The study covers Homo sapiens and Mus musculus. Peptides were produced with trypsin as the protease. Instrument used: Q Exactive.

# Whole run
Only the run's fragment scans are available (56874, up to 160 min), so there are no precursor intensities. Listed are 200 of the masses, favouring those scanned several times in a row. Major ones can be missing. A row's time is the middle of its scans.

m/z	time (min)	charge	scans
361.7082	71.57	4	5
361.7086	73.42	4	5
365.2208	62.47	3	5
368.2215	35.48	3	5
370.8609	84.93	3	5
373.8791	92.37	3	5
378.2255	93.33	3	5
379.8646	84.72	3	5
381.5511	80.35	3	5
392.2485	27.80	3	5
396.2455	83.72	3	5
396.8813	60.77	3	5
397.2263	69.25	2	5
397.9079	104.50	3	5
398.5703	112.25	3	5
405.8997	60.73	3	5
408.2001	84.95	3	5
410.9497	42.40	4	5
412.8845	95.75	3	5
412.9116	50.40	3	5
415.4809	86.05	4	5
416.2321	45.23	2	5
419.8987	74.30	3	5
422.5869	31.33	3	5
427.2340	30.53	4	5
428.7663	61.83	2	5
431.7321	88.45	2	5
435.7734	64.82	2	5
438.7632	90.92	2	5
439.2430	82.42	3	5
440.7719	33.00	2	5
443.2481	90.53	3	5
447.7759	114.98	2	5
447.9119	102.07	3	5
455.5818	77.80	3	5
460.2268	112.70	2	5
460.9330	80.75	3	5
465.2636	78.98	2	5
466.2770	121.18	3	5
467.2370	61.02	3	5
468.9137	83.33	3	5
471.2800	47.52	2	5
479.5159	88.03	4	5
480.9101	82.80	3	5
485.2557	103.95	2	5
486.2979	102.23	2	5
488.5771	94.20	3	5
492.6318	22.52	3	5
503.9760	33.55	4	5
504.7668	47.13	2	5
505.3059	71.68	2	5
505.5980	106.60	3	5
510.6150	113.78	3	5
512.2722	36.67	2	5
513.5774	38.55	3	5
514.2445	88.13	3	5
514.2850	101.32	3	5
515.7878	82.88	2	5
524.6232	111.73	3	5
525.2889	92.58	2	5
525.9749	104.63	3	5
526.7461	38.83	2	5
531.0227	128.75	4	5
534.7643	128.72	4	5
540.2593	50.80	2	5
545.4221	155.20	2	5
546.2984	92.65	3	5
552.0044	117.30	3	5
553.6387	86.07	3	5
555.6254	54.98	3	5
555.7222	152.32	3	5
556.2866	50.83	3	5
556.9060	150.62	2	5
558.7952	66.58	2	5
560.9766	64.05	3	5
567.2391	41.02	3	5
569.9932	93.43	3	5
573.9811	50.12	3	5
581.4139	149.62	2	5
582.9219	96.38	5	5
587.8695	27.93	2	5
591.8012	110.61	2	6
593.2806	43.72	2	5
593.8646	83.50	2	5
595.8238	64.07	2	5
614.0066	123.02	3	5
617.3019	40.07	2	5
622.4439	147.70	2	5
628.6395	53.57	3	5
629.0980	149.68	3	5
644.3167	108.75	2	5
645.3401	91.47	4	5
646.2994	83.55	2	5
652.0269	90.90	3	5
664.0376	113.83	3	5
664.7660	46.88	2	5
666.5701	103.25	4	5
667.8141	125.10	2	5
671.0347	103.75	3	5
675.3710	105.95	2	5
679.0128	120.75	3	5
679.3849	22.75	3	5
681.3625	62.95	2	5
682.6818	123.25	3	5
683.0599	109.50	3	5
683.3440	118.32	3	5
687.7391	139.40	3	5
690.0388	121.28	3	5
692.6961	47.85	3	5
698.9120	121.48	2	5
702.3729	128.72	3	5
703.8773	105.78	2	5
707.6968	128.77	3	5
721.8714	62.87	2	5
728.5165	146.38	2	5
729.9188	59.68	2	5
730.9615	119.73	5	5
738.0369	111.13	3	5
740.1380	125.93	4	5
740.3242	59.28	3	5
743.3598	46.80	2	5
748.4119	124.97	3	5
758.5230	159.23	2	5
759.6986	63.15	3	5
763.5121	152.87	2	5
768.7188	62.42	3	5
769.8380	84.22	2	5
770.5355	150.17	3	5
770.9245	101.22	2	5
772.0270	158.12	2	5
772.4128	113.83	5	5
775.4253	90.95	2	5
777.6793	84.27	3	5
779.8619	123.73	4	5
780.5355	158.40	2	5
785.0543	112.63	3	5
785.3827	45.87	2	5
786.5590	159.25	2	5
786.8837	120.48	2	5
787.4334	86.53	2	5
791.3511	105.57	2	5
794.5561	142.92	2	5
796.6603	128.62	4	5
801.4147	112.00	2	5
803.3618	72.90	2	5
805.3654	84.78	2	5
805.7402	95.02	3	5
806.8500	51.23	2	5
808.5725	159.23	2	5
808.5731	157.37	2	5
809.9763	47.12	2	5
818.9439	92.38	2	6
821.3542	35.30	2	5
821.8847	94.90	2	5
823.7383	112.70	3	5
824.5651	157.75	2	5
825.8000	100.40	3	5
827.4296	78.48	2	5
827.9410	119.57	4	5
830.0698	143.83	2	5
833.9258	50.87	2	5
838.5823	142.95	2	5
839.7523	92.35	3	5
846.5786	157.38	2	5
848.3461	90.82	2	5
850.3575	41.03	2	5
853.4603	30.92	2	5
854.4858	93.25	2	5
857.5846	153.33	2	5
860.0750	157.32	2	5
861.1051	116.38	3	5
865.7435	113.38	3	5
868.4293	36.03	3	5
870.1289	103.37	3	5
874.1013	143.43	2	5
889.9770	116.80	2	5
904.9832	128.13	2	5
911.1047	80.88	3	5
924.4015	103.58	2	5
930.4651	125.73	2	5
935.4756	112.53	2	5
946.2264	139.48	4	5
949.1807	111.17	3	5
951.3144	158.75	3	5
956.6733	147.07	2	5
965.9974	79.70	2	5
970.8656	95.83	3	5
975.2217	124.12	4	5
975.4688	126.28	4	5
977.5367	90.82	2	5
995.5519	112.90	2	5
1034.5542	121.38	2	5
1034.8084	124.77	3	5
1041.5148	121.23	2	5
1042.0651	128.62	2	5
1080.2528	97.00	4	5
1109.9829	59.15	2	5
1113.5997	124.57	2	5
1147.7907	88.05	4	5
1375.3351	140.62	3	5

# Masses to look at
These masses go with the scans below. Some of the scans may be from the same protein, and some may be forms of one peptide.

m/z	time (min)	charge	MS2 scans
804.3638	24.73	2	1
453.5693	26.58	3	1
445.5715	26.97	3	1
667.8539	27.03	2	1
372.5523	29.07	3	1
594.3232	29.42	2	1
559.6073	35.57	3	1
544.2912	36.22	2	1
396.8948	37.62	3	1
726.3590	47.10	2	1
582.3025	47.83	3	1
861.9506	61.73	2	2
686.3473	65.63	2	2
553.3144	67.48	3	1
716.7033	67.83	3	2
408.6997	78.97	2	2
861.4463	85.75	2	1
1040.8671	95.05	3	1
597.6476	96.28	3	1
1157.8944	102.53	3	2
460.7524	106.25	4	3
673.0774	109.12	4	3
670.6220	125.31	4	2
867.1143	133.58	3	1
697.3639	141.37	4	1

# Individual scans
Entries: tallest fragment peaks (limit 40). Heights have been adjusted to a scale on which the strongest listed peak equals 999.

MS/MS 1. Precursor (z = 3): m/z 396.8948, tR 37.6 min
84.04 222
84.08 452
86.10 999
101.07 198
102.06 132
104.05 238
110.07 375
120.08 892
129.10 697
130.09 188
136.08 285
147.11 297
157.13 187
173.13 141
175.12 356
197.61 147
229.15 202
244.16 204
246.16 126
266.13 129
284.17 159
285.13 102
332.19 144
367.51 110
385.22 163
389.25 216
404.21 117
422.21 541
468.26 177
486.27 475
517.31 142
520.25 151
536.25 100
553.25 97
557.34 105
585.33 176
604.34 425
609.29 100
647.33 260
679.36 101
Interpreted peaks:
175.12 y1+
389.25 y3+
517.31 y4+
604.34 y5+
385.22 b3+
486.27 b4+
585.33 b5+
120.08 b2-NH3++
468.26 b4-H2O+
557.34 a5+
84.04 Imm-E-H2O
86.10 Imm-L/I
101.07 Imm-Q
102.06 Imm-E
Likeliest peptide: RVETVSQTLR [99%]

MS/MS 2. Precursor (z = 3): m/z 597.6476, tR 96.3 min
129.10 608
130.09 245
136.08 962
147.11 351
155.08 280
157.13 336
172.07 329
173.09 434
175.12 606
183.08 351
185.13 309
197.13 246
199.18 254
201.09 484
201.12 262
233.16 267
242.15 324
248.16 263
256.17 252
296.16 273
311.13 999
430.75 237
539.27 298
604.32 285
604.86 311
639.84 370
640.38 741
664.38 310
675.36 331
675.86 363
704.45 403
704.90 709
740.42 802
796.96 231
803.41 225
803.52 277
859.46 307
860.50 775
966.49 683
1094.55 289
Interpreted peaks:
175.12 y1+
966.49 y7+
1094.55 y8+
604.32 y9++
639.84 y10++
675.36 y11++
201.09 b2+
539.27 y8-NH3++
183.08 b2-H2O+
311.13 b3-H2O+
173.09 a2+
256.17 LAA internal
136.08 Imm-Y
675.86 y11++ M+1
Likeliest peptide: EAQLAALQYEEEKIR [99%]

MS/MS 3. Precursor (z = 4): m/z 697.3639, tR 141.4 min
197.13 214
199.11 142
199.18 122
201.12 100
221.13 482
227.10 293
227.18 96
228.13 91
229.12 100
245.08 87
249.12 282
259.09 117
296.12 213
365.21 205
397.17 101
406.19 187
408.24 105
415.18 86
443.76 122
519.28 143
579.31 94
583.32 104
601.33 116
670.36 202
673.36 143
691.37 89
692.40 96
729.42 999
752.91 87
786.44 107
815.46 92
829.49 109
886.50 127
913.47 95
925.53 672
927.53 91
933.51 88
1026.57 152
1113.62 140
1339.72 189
Interpreted peaks:
406.19 y4+
519.28 y5+
729.42 y7+
365.21 y7++
925.53 y9+
1026.57 y10+
1113.62 y11+
1339.72 y13+
670.36 y13++
249.12 b2+
601.33 b6-H2O+
815.46 b8-H2O+
886.50 b9-H2O+
221.13 a2+
197.13 PV internal
199.11 TP internal
199.18 IL-CO internal
201.12 SI internal
227.10 EP internal
227.18 IL internal
245.08 DE internal
259.09 EE internal
415.18 VADE internal
Likeliest peptide: TFLGSILTAVADEEPESTPVPLLGSDK [90%]

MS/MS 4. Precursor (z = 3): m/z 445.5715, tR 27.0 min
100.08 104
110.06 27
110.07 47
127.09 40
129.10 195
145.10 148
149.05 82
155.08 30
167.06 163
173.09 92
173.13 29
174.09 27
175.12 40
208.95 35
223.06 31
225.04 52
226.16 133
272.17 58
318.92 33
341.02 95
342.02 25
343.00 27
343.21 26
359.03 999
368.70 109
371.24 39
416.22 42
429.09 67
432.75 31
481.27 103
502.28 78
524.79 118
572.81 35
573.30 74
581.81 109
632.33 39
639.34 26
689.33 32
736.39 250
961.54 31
Interpreted peaks:
175.12 y1+
272.17 y2+
371.24 y3+
502.28 y4+
639.34 y5+
736.39 y6+
368.70 y6++
432.75 y7++
961.54 y8+
481.27 y8++
524.79 y9++
581.81 y10++
632.33 y11++
173.09 b2+
572.81 y10-H2O++
573.30 y10-NH3++
155.08 b2-H2O+
145.10 a2+
110.07 Imm-H
Likeliest peptide: ATNSPKPHMVPR [99%]

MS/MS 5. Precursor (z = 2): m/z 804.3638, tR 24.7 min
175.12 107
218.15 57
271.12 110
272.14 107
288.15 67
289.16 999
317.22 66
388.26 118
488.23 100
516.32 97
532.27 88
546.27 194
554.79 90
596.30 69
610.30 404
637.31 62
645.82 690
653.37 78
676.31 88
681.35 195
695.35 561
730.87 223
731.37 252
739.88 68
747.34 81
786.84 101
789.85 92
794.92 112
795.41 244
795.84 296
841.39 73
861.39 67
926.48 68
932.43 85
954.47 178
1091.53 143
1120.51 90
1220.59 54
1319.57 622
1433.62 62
Interpreted peaks:
175.12 y1+
289.16 y2+
1120.51 y11+
288.15 b2+
488.23 b4+
676.31 b6+
747.34 b7+
861.39 b8+
932.43 b9+
1319.57 b13+
1433.62 b14+
272.14 y2-NH3+
271.12 b2-NH3+
795.84 parent-NH3++
Likeliest peptide: MRAESTANAGQSDNR [99%]
Likely interfering peptide: RGSNTTSHLHQAVAK (2+), giving y2+ 218.15, y3+ 317.22, y4+ 388.26, y5+ 516.32, y6+ 653.37, b8+ 841.39, b9+ 954.47, b10+ 1091.53

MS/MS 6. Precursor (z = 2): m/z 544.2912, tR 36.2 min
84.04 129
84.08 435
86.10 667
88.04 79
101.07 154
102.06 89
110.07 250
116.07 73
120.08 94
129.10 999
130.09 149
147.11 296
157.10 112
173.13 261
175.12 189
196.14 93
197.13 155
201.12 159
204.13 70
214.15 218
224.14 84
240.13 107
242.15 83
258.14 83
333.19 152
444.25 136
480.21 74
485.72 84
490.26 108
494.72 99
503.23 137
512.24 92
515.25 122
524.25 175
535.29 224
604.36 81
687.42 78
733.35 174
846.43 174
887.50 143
Interpreted peaks:
147.11 y1+
490.26 y4+
733.35 y6+
846.43 y7+
242.15 b2+
129.10 y1-H2O+
130.09 y1-NH3+
258.14 y2-NH3+
224.14 b2-H2O+
101.07 a1+
214.15 a2+
84.04 Imm-E-H2O
84.08 Imm-K-NH3
86.10 Imm-L/I
102.06 Imm-E
Likeliest peptide: QLLNESQQK [99%]

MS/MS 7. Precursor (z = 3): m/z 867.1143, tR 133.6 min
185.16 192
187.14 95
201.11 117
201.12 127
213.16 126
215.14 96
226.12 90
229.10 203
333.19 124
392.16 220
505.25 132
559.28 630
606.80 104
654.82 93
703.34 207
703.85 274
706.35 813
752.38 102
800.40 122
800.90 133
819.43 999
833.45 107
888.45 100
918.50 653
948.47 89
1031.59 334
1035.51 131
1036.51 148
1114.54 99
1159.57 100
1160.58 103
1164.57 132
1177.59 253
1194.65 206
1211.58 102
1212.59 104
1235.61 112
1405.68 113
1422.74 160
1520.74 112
Interpreted peaks:
333.19 y3+
559.28 y5+
706.35 y6+
819.43 y7+
918.50 y8+
1031.59 y9+
1194.65 y10+
1422.74 y12+
833.45 b7+
948.47 b8+
1177.59 b11+
1405.68 b13+
703.34 b13++
226.12 b2-NH3+
1159.57 b11-H2O+
185.16 LV-CO internal
201.11 PM-CO internal
213.16 LV internal
229.10 PM internal
392.16 PMY internal
505.25 PMYL internal
703.85 b13++ M+1
1160.58 b11-H2O+ M+1
Likeliest peptide: NKLQSYVDAGTPMYLVIFPEGTR [90%]

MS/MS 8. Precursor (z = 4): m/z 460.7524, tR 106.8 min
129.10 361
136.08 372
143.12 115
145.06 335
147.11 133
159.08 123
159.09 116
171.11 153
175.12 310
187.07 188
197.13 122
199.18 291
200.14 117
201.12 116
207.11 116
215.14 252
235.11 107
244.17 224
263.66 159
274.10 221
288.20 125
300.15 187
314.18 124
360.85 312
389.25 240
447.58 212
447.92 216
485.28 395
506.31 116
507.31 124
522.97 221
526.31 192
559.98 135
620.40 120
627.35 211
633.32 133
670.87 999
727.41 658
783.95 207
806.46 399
Interpreted peaks:
175.12 y1+
389.25 y3+
526.31 y4+
263.66 y4++
627.35 y5+
314.18 y5++
670.87 y11++
447.58 y11+++
727.41 y12++
485.28 y12+++
783.95 y13++
522.97 y13+++
145.06 b2+
274.10 b3+
159.08 GE-CO internal
187.07 GE internal
197.13 LT-H2O internal
201.12 IS internal
215.14 LT internal
300.15 GEL internal
447.92 y11+++ M+1
Likeliest peptide: SGELISLREEVTHLTR [99%]

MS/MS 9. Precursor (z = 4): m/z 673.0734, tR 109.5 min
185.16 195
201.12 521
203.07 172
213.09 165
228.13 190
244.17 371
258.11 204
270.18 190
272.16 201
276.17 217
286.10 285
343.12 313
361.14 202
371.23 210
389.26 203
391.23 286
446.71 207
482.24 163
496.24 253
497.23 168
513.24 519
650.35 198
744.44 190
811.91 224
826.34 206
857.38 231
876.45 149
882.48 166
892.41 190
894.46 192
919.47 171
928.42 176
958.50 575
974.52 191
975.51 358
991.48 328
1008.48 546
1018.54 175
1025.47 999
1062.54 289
Interpreted peaks:
244.17 y2+
391.23 y3+
857.38 y7+
928.42 y8+
1025.47 y9+
513.24 y9++
1008.48 y18++
203.07 b2+
361.14 b4+
286.10 b3-H2O+
343.12 b4-H2O+
270.18 GIV internal
272.16 TGI internal
371.23 TGIV internal
Likeliest peptide: DSTGIVTPSGTFHQHVPAGYMDFPK [90%]

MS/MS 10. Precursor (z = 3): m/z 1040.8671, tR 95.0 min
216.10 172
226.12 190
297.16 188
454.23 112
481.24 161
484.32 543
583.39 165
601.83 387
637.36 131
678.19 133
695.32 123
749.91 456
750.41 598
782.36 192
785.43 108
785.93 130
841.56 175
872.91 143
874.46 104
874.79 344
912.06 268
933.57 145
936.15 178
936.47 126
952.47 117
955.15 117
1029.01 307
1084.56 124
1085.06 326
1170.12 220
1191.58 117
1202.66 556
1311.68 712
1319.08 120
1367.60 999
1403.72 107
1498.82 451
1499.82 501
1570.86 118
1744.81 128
Interpreted peaks:
484.32 y4+
583.39 y5+
933.57 y8+
1202.66 y11+
601.83 y11++
637.36 y12++
1499.82 y14+
750.41 y14++
1570.86 y15+
785.93 y15++
1085.06 y21++
1170.12 y23++
1311.68 y26++
1403.72 y28++
955.15 y29+++
782.36 b9+
952.47 b11+
297.16 b4-H2O+
481.24 b6-H2O+
216.10 QS internal
226.12 PQ internal
Likeliest peptide: VASGPSPGEGISPQSAQAPQ[Deamidated]APGDNHVVPVLR [70%]; else VASGPSPGEGISPQSAQ[Deamidated]APQAPGDNHVVPVLR [10%]; else VASGPSPGEGISPQ[Deamidated]SAQAPQAPGDNHVVPVLR [5%]
The peaks do not settle the modification site.

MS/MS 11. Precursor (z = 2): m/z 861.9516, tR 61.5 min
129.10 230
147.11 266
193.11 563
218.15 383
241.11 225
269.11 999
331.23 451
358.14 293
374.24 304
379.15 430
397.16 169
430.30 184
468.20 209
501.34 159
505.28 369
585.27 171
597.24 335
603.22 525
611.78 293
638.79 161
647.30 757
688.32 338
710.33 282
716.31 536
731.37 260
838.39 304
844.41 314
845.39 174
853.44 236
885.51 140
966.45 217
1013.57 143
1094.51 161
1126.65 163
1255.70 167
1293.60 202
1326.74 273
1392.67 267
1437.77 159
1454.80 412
Interpreted peaks:
147.11 y1+
218.15 y2+
331.23 y3+
430.30 y4+
501.34 y5+
885.51 y8+
1013.57 y9+
1126.65 y10+
1255.70 y11+
1326.74 y12+
1454.80 y13+
269.11 b2+
397.16 b3+
468.20 b4+
597.24 b5+
710.33 b6+
838.39 b7+
966.45 b8+
1094.51 b9+
611.78 b10++
1293.60 b11+
647.30 b11++
1392.67 b12+
129.10 y1-H2O+
1437.77 y13-NH3+
379.15 b3-H2O+
638.79 b11-NH3++
241.11 a2+
853.44 parent-NH3++
Likeliest peptide: HMQAELQQQQAVLAK [99%]

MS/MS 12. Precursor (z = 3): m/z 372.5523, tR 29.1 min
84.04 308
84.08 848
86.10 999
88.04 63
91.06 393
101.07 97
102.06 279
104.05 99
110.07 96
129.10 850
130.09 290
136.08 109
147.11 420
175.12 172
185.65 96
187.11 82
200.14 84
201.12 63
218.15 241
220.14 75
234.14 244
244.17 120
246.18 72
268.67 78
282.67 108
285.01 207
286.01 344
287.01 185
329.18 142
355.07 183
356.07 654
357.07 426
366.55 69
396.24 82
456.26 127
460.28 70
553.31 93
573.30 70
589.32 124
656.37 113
Interpreted peaks:
147.11 y1+
218.15 y2+
460.28 y4+
589.32 y5+
656.37 b5+
129.10 y1-H2O+
130.09 y1-NH3+
200.14 y2-H2O+
201.12 y2-NH3+
329.18 y3-H2O+
366.55 parent-H2O+++
84.04 Imm-E-H2O
84.08 Imm-K-NH3
86.10 Imm-L/I
102.06 Imm-E
Likeliest peptide: RKLEEIEAK [99%]

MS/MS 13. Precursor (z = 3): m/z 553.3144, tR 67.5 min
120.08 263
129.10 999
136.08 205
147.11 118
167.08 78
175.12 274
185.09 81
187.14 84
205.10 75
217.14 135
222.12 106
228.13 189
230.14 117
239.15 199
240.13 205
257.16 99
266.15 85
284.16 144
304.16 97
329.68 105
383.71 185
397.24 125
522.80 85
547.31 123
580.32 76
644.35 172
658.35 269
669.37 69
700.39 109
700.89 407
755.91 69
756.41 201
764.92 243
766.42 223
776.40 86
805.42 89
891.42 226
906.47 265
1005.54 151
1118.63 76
Interpreted peaks:
175.12 y1+
304.16 y2+
658.35 y5+
329.68 y5++
805.42 y6+
906.47 y7+
1005.54 y8+
1118.63 y9+
257.16 b2+
644.35 y11-NH3++
756.41 y13-H2O++
239.15 b2-H2O+
240.13 b2-NH3+
120.08 b2-H2O++
547.31 parent-H2O+++
266.15 PSV-H2O internal
284.16 PSV internal
397.24 PSVL internal
Likeliest peptide: KQPSVLVTFPKEER [99%]

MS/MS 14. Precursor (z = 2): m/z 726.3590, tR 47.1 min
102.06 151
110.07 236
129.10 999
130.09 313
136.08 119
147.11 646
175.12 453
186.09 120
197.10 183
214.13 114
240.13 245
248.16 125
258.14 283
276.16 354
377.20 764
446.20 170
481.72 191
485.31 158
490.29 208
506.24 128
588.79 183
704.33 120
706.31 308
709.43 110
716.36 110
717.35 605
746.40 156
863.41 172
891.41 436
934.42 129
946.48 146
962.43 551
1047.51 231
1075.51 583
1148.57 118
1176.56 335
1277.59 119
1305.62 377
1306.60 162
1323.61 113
Interpreted peaks:
147.11 y1+
276.16 y2+
377.20 y3+
490.29 y4+
746.40 y7+
946.48 y9+
214.13 b2+
506.24 b4+
706.31 b6+
891.41 b8+
446.20 b8++
962.43 b9+
481.72 b9++
1075.51 b10+
1176.56 b11+
588.79 b11++
1305.62 b12+
129.10 y1-H2O+
130.09 y1-NH3+
258.14 y2-H2O+
197.10 b2-NH3+
1148.57 a11+
717.35 parent-H2O++
186.09 GQ internal
102.06 Imm-E
136.08 Imm-Y
Likeliest peptide: GRYEAEGQALTEK [99%]

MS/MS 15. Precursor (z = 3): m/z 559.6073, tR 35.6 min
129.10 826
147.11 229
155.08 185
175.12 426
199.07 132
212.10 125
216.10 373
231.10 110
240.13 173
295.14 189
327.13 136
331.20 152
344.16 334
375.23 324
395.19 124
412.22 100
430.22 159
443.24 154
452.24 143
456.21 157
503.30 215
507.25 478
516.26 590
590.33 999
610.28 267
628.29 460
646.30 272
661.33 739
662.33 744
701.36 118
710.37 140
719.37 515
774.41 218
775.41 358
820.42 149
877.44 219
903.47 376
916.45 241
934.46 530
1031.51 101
Interpreted peaks:
175.12 y1+
375.23 y3+
590.33 y5+
719.37 y6+
820.42 y7+
877.44 y8+
934.46 y9+
1031.51 y10+
516.26 y10++
646.30 b6+
701.36 y6-H2O+
916.45 y9-H2O+
507.25 y10-H2O++
199.07 b2-H2O+
456.21 b4-H2O+
628.29 b6-H2O+
155.08 PG internal
212.10 PGG internal
216.10 SQ internal
231.10 ET internal
Likeliest peptide: ESKETAPGGTESQSLR [99%]

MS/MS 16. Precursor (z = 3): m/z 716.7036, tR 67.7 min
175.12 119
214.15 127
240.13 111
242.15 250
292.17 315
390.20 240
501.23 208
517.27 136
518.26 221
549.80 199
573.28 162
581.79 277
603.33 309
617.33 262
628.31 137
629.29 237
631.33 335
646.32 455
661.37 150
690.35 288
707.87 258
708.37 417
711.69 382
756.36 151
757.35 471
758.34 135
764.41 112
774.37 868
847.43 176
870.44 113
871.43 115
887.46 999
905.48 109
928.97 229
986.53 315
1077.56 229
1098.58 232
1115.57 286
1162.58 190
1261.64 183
Interpreted peaks:
390.20 y3+
518.26 y4+
646.32 y5+
774.37 y6+
887.46 y7+
986.53 y8+
1115.57 y9+
928.97 y15++
292.17 b2+
905.48 b7+
517.27 b8++
1162.58 b9+
581.79 b9++
1261.64 b10+
631.33 b10++
501.23 y4-NH3+
629.29 y5-NH3+
756.36 y6-H2O+
757.35 y6-NH3+
870.44 y7-NH3+
573.28 b9-NH3++
214.15 LQ-CO internal
242.15 LQ internal
Likeliest peptide: YKNEKELQEVIQQQNEK [99%]

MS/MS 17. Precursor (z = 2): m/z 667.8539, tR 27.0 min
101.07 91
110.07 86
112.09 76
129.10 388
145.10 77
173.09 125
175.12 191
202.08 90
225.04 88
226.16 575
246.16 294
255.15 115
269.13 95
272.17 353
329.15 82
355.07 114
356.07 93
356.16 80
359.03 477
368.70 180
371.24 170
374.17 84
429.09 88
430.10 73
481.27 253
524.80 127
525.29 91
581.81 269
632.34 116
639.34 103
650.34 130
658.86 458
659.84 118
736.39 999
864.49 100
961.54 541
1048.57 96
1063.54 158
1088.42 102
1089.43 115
The same neutral mass as scan 4, at another charge and at about the same time. Recurring here: scan 4's y5+, y6+, y6++, y8+, y8++, y9++, y10++ and y11++.
Interpreted peaks:
175.12 y1+
272.17 y2+
371.24 y3+
639.34 y5+
736.39 y6+
368.70 y6++
864.49 y7+
961.54 y8+
481.27 y8++
1048.57 y9+
524.80 y9++
581.81 y10++
632.34 y11++
173.09 b2+
374.17 b4+
1063.54 b10+
255.15 y2-NH3+
269.13 b3-H2O+
356.16 b4-H2O+
145.10 a2+
658.86 parent-H2O++
202.08 NS internal
226.16 PK internal
110.07 Imm-H
112.09 Imm-R-NH3
Likeliest peptide: ATNSPKPHMVPR [99%]

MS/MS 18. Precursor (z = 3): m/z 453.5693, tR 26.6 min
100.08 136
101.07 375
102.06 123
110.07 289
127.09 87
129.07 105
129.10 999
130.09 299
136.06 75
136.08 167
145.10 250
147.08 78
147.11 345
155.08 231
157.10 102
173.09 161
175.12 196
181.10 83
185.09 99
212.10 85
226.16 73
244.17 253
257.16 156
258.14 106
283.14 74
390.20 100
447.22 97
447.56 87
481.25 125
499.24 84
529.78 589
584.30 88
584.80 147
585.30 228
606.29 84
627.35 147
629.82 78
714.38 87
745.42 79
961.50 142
Interpreted peaks:
147.11 y1+
745.42 y6+
961.50 y8+
481.25 y8++
529.78 y9++
173.09 b2+
129.10 y1-H2O+
130.09 y1-NH3+
258.14 y2-NH3+
584.80 y10-H2O++
585.30 y10-NH3++
155.08 b2-H2O+
283.14 b3-H2O+
145.10 a2+
447.56 parent-H2O+++
157.10 PS-CO internal
185.09 PS internal
101.07 Imm-Q
102.06 Imm-E
Likeliest peptide: ATQPSENDKLQK [90%]

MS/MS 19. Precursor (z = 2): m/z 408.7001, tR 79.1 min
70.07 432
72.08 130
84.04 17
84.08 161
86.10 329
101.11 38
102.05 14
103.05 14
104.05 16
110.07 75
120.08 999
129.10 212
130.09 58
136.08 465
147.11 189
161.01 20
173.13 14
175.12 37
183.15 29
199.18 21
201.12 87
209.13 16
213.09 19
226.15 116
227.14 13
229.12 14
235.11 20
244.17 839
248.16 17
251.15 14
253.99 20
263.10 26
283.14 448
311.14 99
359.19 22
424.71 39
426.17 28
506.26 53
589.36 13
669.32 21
Interpreted peaks:
147.11 y1+
244.17 y2+
359.19 y3+
129.10 y1-H2O+
130.09 y1-NH3+
226.15 y2-H2O+
227.14 y2-NH3+
213.09 b2-NH3+
70.07 Imm-P
84.04 Imm-Q-NH3
84.08 Imm-K-NH3
101.11 Imm-K
104.05 Imm-M
Likeliest peptide: TQMPDPK [90%]

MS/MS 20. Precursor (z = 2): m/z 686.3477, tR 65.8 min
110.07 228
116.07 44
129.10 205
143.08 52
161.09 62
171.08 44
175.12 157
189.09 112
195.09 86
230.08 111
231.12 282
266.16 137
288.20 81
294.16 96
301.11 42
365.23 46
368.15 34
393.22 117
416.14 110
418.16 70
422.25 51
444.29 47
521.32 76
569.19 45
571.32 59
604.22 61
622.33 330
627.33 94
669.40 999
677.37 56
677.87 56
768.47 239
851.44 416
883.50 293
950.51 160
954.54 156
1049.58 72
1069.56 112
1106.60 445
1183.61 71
Interpreted peaks:
175.12 y1+
288.20 y2+
444.29 y4+
669.40 y6+
768.47 y7+
883.50 y8+
954.54 y9+
1069.56 y10+
1183.61 y11+
189.09 b2+
418.16 b4+
604.22 b6+
171.08 b2-H2O+
161.09 a2+
230.08 ND internal
301.11 NDA internal
416.14 NDAD internal
Likeliest peptide: STNDADVPQGVIR [99%]
Likely interfering peptide: KHGVVPLATYMR (2+), giving b2+ 266.16, b4+ 422.25, b5+ 521.32, y7+ 851.44, y8+ 950.51, y9+ 1049.58, y10+ 1106.60

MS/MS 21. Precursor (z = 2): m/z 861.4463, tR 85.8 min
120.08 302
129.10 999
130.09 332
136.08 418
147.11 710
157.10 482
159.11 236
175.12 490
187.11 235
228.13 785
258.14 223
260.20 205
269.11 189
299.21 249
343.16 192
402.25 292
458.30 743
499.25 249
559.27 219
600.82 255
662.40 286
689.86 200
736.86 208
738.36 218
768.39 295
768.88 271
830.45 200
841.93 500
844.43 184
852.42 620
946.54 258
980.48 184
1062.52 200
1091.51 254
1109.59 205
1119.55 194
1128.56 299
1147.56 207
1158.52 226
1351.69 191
Interpreted peaks:
147.11 y1+
768.39 y12++
187.11 b2+
1091.51 b9+
129.10 y1-H2O+
130.09 y1-NH3+
258.14 y2-H2O+
159.11 a2+
852.42 parent-H2O++
Likeliest peptide: SVTMDKWKDIELEK [60%]

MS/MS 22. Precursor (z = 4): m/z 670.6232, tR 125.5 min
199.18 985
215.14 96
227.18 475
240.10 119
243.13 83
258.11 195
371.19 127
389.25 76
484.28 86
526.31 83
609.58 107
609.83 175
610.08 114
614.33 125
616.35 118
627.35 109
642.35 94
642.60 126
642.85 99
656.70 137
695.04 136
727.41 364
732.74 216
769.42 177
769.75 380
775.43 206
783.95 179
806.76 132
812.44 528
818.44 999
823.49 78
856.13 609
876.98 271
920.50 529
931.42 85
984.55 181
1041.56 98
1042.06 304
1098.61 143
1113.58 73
Against scan 8, this peptide measures about 839.48 Da heavier. Shared peaks include that scan's y3+, y4+, y5+, y12++ and y13++. Shifted by that mass: that scan's b2+ to 984.55 (b9+ here), b3+ to 1113.58 (b10+ here).
Interpreted peaks:
389.25 y3+
526.31 y4+
627.35 y5+
727.41 y12++
783.95 y13++
876.98 y15++
920.50 y16++
656.70 y17+++
1042.06 y18++
695.04 y18+++
1098.61 y19++
732.74 y19+++
775.43 y20+++
818.44 y21+++
856.13 y22+++
642.35 y22++++
227.18 b2+
484.28 b4+
984.55 b9+
1113.58 b10+
199.18 a2+
215.14 LT internal
240.10 EQ-H2O internal
243.13 LE internal
258.11 EQ internal
371.19 LEQ internal
642.60 y22++++ M+1
642.85 y22++++ M+2
Likeliest peptide: ILEQIDKSGELISLREEVTHLTR [99%]

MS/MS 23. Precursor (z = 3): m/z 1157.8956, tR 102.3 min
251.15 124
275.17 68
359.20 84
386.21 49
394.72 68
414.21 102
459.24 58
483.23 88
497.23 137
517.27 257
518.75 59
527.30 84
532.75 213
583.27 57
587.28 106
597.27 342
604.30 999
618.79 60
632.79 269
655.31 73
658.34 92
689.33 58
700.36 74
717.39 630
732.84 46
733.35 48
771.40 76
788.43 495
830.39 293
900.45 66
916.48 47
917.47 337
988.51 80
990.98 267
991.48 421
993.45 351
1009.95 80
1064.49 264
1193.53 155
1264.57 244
Interpreted peaks: no ion series assigned
Likeliest peptide: none found

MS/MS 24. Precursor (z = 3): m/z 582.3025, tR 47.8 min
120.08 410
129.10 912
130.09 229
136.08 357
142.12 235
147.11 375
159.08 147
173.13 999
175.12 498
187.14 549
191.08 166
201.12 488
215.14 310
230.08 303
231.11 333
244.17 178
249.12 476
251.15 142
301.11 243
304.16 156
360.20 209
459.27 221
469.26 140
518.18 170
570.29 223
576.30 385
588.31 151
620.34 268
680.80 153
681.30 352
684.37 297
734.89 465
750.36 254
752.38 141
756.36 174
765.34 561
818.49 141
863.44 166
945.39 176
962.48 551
Interpreted peaks:
147.11 y1+
620.34 y10++
684.37 y12++
734.89 y13++
756.36 b7+
129.10 y1-H2O+
130.09 y1-NH3+
249.12 a2+
576.30 parent-H2O+++
120.08 Imm-F
Likeliest peptide: EFTGAHIDIDKQKDK [90%]

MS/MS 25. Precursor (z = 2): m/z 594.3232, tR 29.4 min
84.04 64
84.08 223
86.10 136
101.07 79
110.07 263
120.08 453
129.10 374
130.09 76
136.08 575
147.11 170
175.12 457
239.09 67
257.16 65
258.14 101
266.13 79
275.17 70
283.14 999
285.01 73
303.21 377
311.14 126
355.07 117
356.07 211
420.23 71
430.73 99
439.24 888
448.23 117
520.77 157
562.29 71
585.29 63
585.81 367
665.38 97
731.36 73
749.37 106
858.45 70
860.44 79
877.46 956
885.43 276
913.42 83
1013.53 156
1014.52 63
Interpreted peaks: no ion series assigned
Likeliest peptide: not identified

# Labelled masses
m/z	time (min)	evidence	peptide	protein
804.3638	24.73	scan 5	MRAESTANAGQSDNR	ANKRD17
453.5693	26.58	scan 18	ATQPSENDKLQK	AKAP9
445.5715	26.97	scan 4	ATNSPKPHMVPR	ANKRD17
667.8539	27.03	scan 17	ATNSPKPHMVPR	ANKRD17
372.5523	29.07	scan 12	RKLEEIEAK	ANKRD17
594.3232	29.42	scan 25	unassigned	-
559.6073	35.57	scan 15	ESKETAPGGTESQSLR	ARHGAP18
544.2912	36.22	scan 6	QLLNESQQK	AKAP9
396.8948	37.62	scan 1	RVETVSQTLR	ARHGAP18
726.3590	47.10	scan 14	GRYEAEGQALTEK	BICD2
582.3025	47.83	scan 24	EFTGAHIDIDKQKDK	ANKRD17
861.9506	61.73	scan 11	HMQAELQQQQAVLAK	SPAG5
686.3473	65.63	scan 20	STNDADVPQGVIR	ARHGAP18
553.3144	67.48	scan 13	KQPSVLVTFPKEER	ANKRD17
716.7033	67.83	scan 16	YKNEKELQEVIQQQNEK	SPAG5
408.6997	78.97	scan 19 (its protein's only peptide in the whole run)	TQMPDPK	ZNF706 (rests on one peptide)
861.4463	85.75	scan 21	SVTMDKWKDIELEK (uncertain)	ARFGAP1, if the peptide is right
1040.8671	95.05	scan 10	VASGPSPGEGISPQSAQAPQ[Deamidated]APGDNHVVPVLR (site uncertain)	MVP
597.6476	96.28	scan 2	EAQLAALQYEEEKIR	LRCH3
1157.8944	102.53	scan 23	unassigned	-
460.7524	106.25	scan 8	SGELISLREEVTHLTR	SPAG5
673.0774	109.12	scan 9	DSTGIVTPSGTFHQHVPAGYMDFPK	ANKRD17
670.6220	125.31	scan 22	ILEQIDKSGELISLREEVTHLTR	SPAG5
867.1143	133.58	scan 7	NKLQSYVDAGTPMYLVIFPEGTR	AGPAT5
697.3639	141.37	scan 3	TFLGSILTAVADEEPESTPVPLLGSDK	SPAG5

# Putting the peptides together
- Scans 1, 15 and 20: 3 peptides of Rho GTPase-activating protein 18 (ARHGAP18, Q8N392). These scans cover residues 151-160, 180-195 and 568-580 of its 663 residues.
- Scans 3, 8, 11, 16 and 22: 5 peptides of Sperm-associated antigen 5 (SPAG5, Q96R06). These scans cover residues 780-794, 920-946 and 1038-1077 of its 1193 residues.
- Scans 4, 5, 9, 12, 13, 17 and 24: 6 peptides of Ankyrin repeat domain-containing protein 17 (ANKRD17, O75179). These scans cover residues 222-236, 1497-1505, 1651-1664, 1753-1767, 1937-1948 and 2503-2527 of its 2603 residues.
- Scans 6 and 18: 2 peptides of A-kinase anchor protein 9 (AKAP9, Q99996). These scans cover residues 1086-1097 and 3268-3276 of its 3907 residues.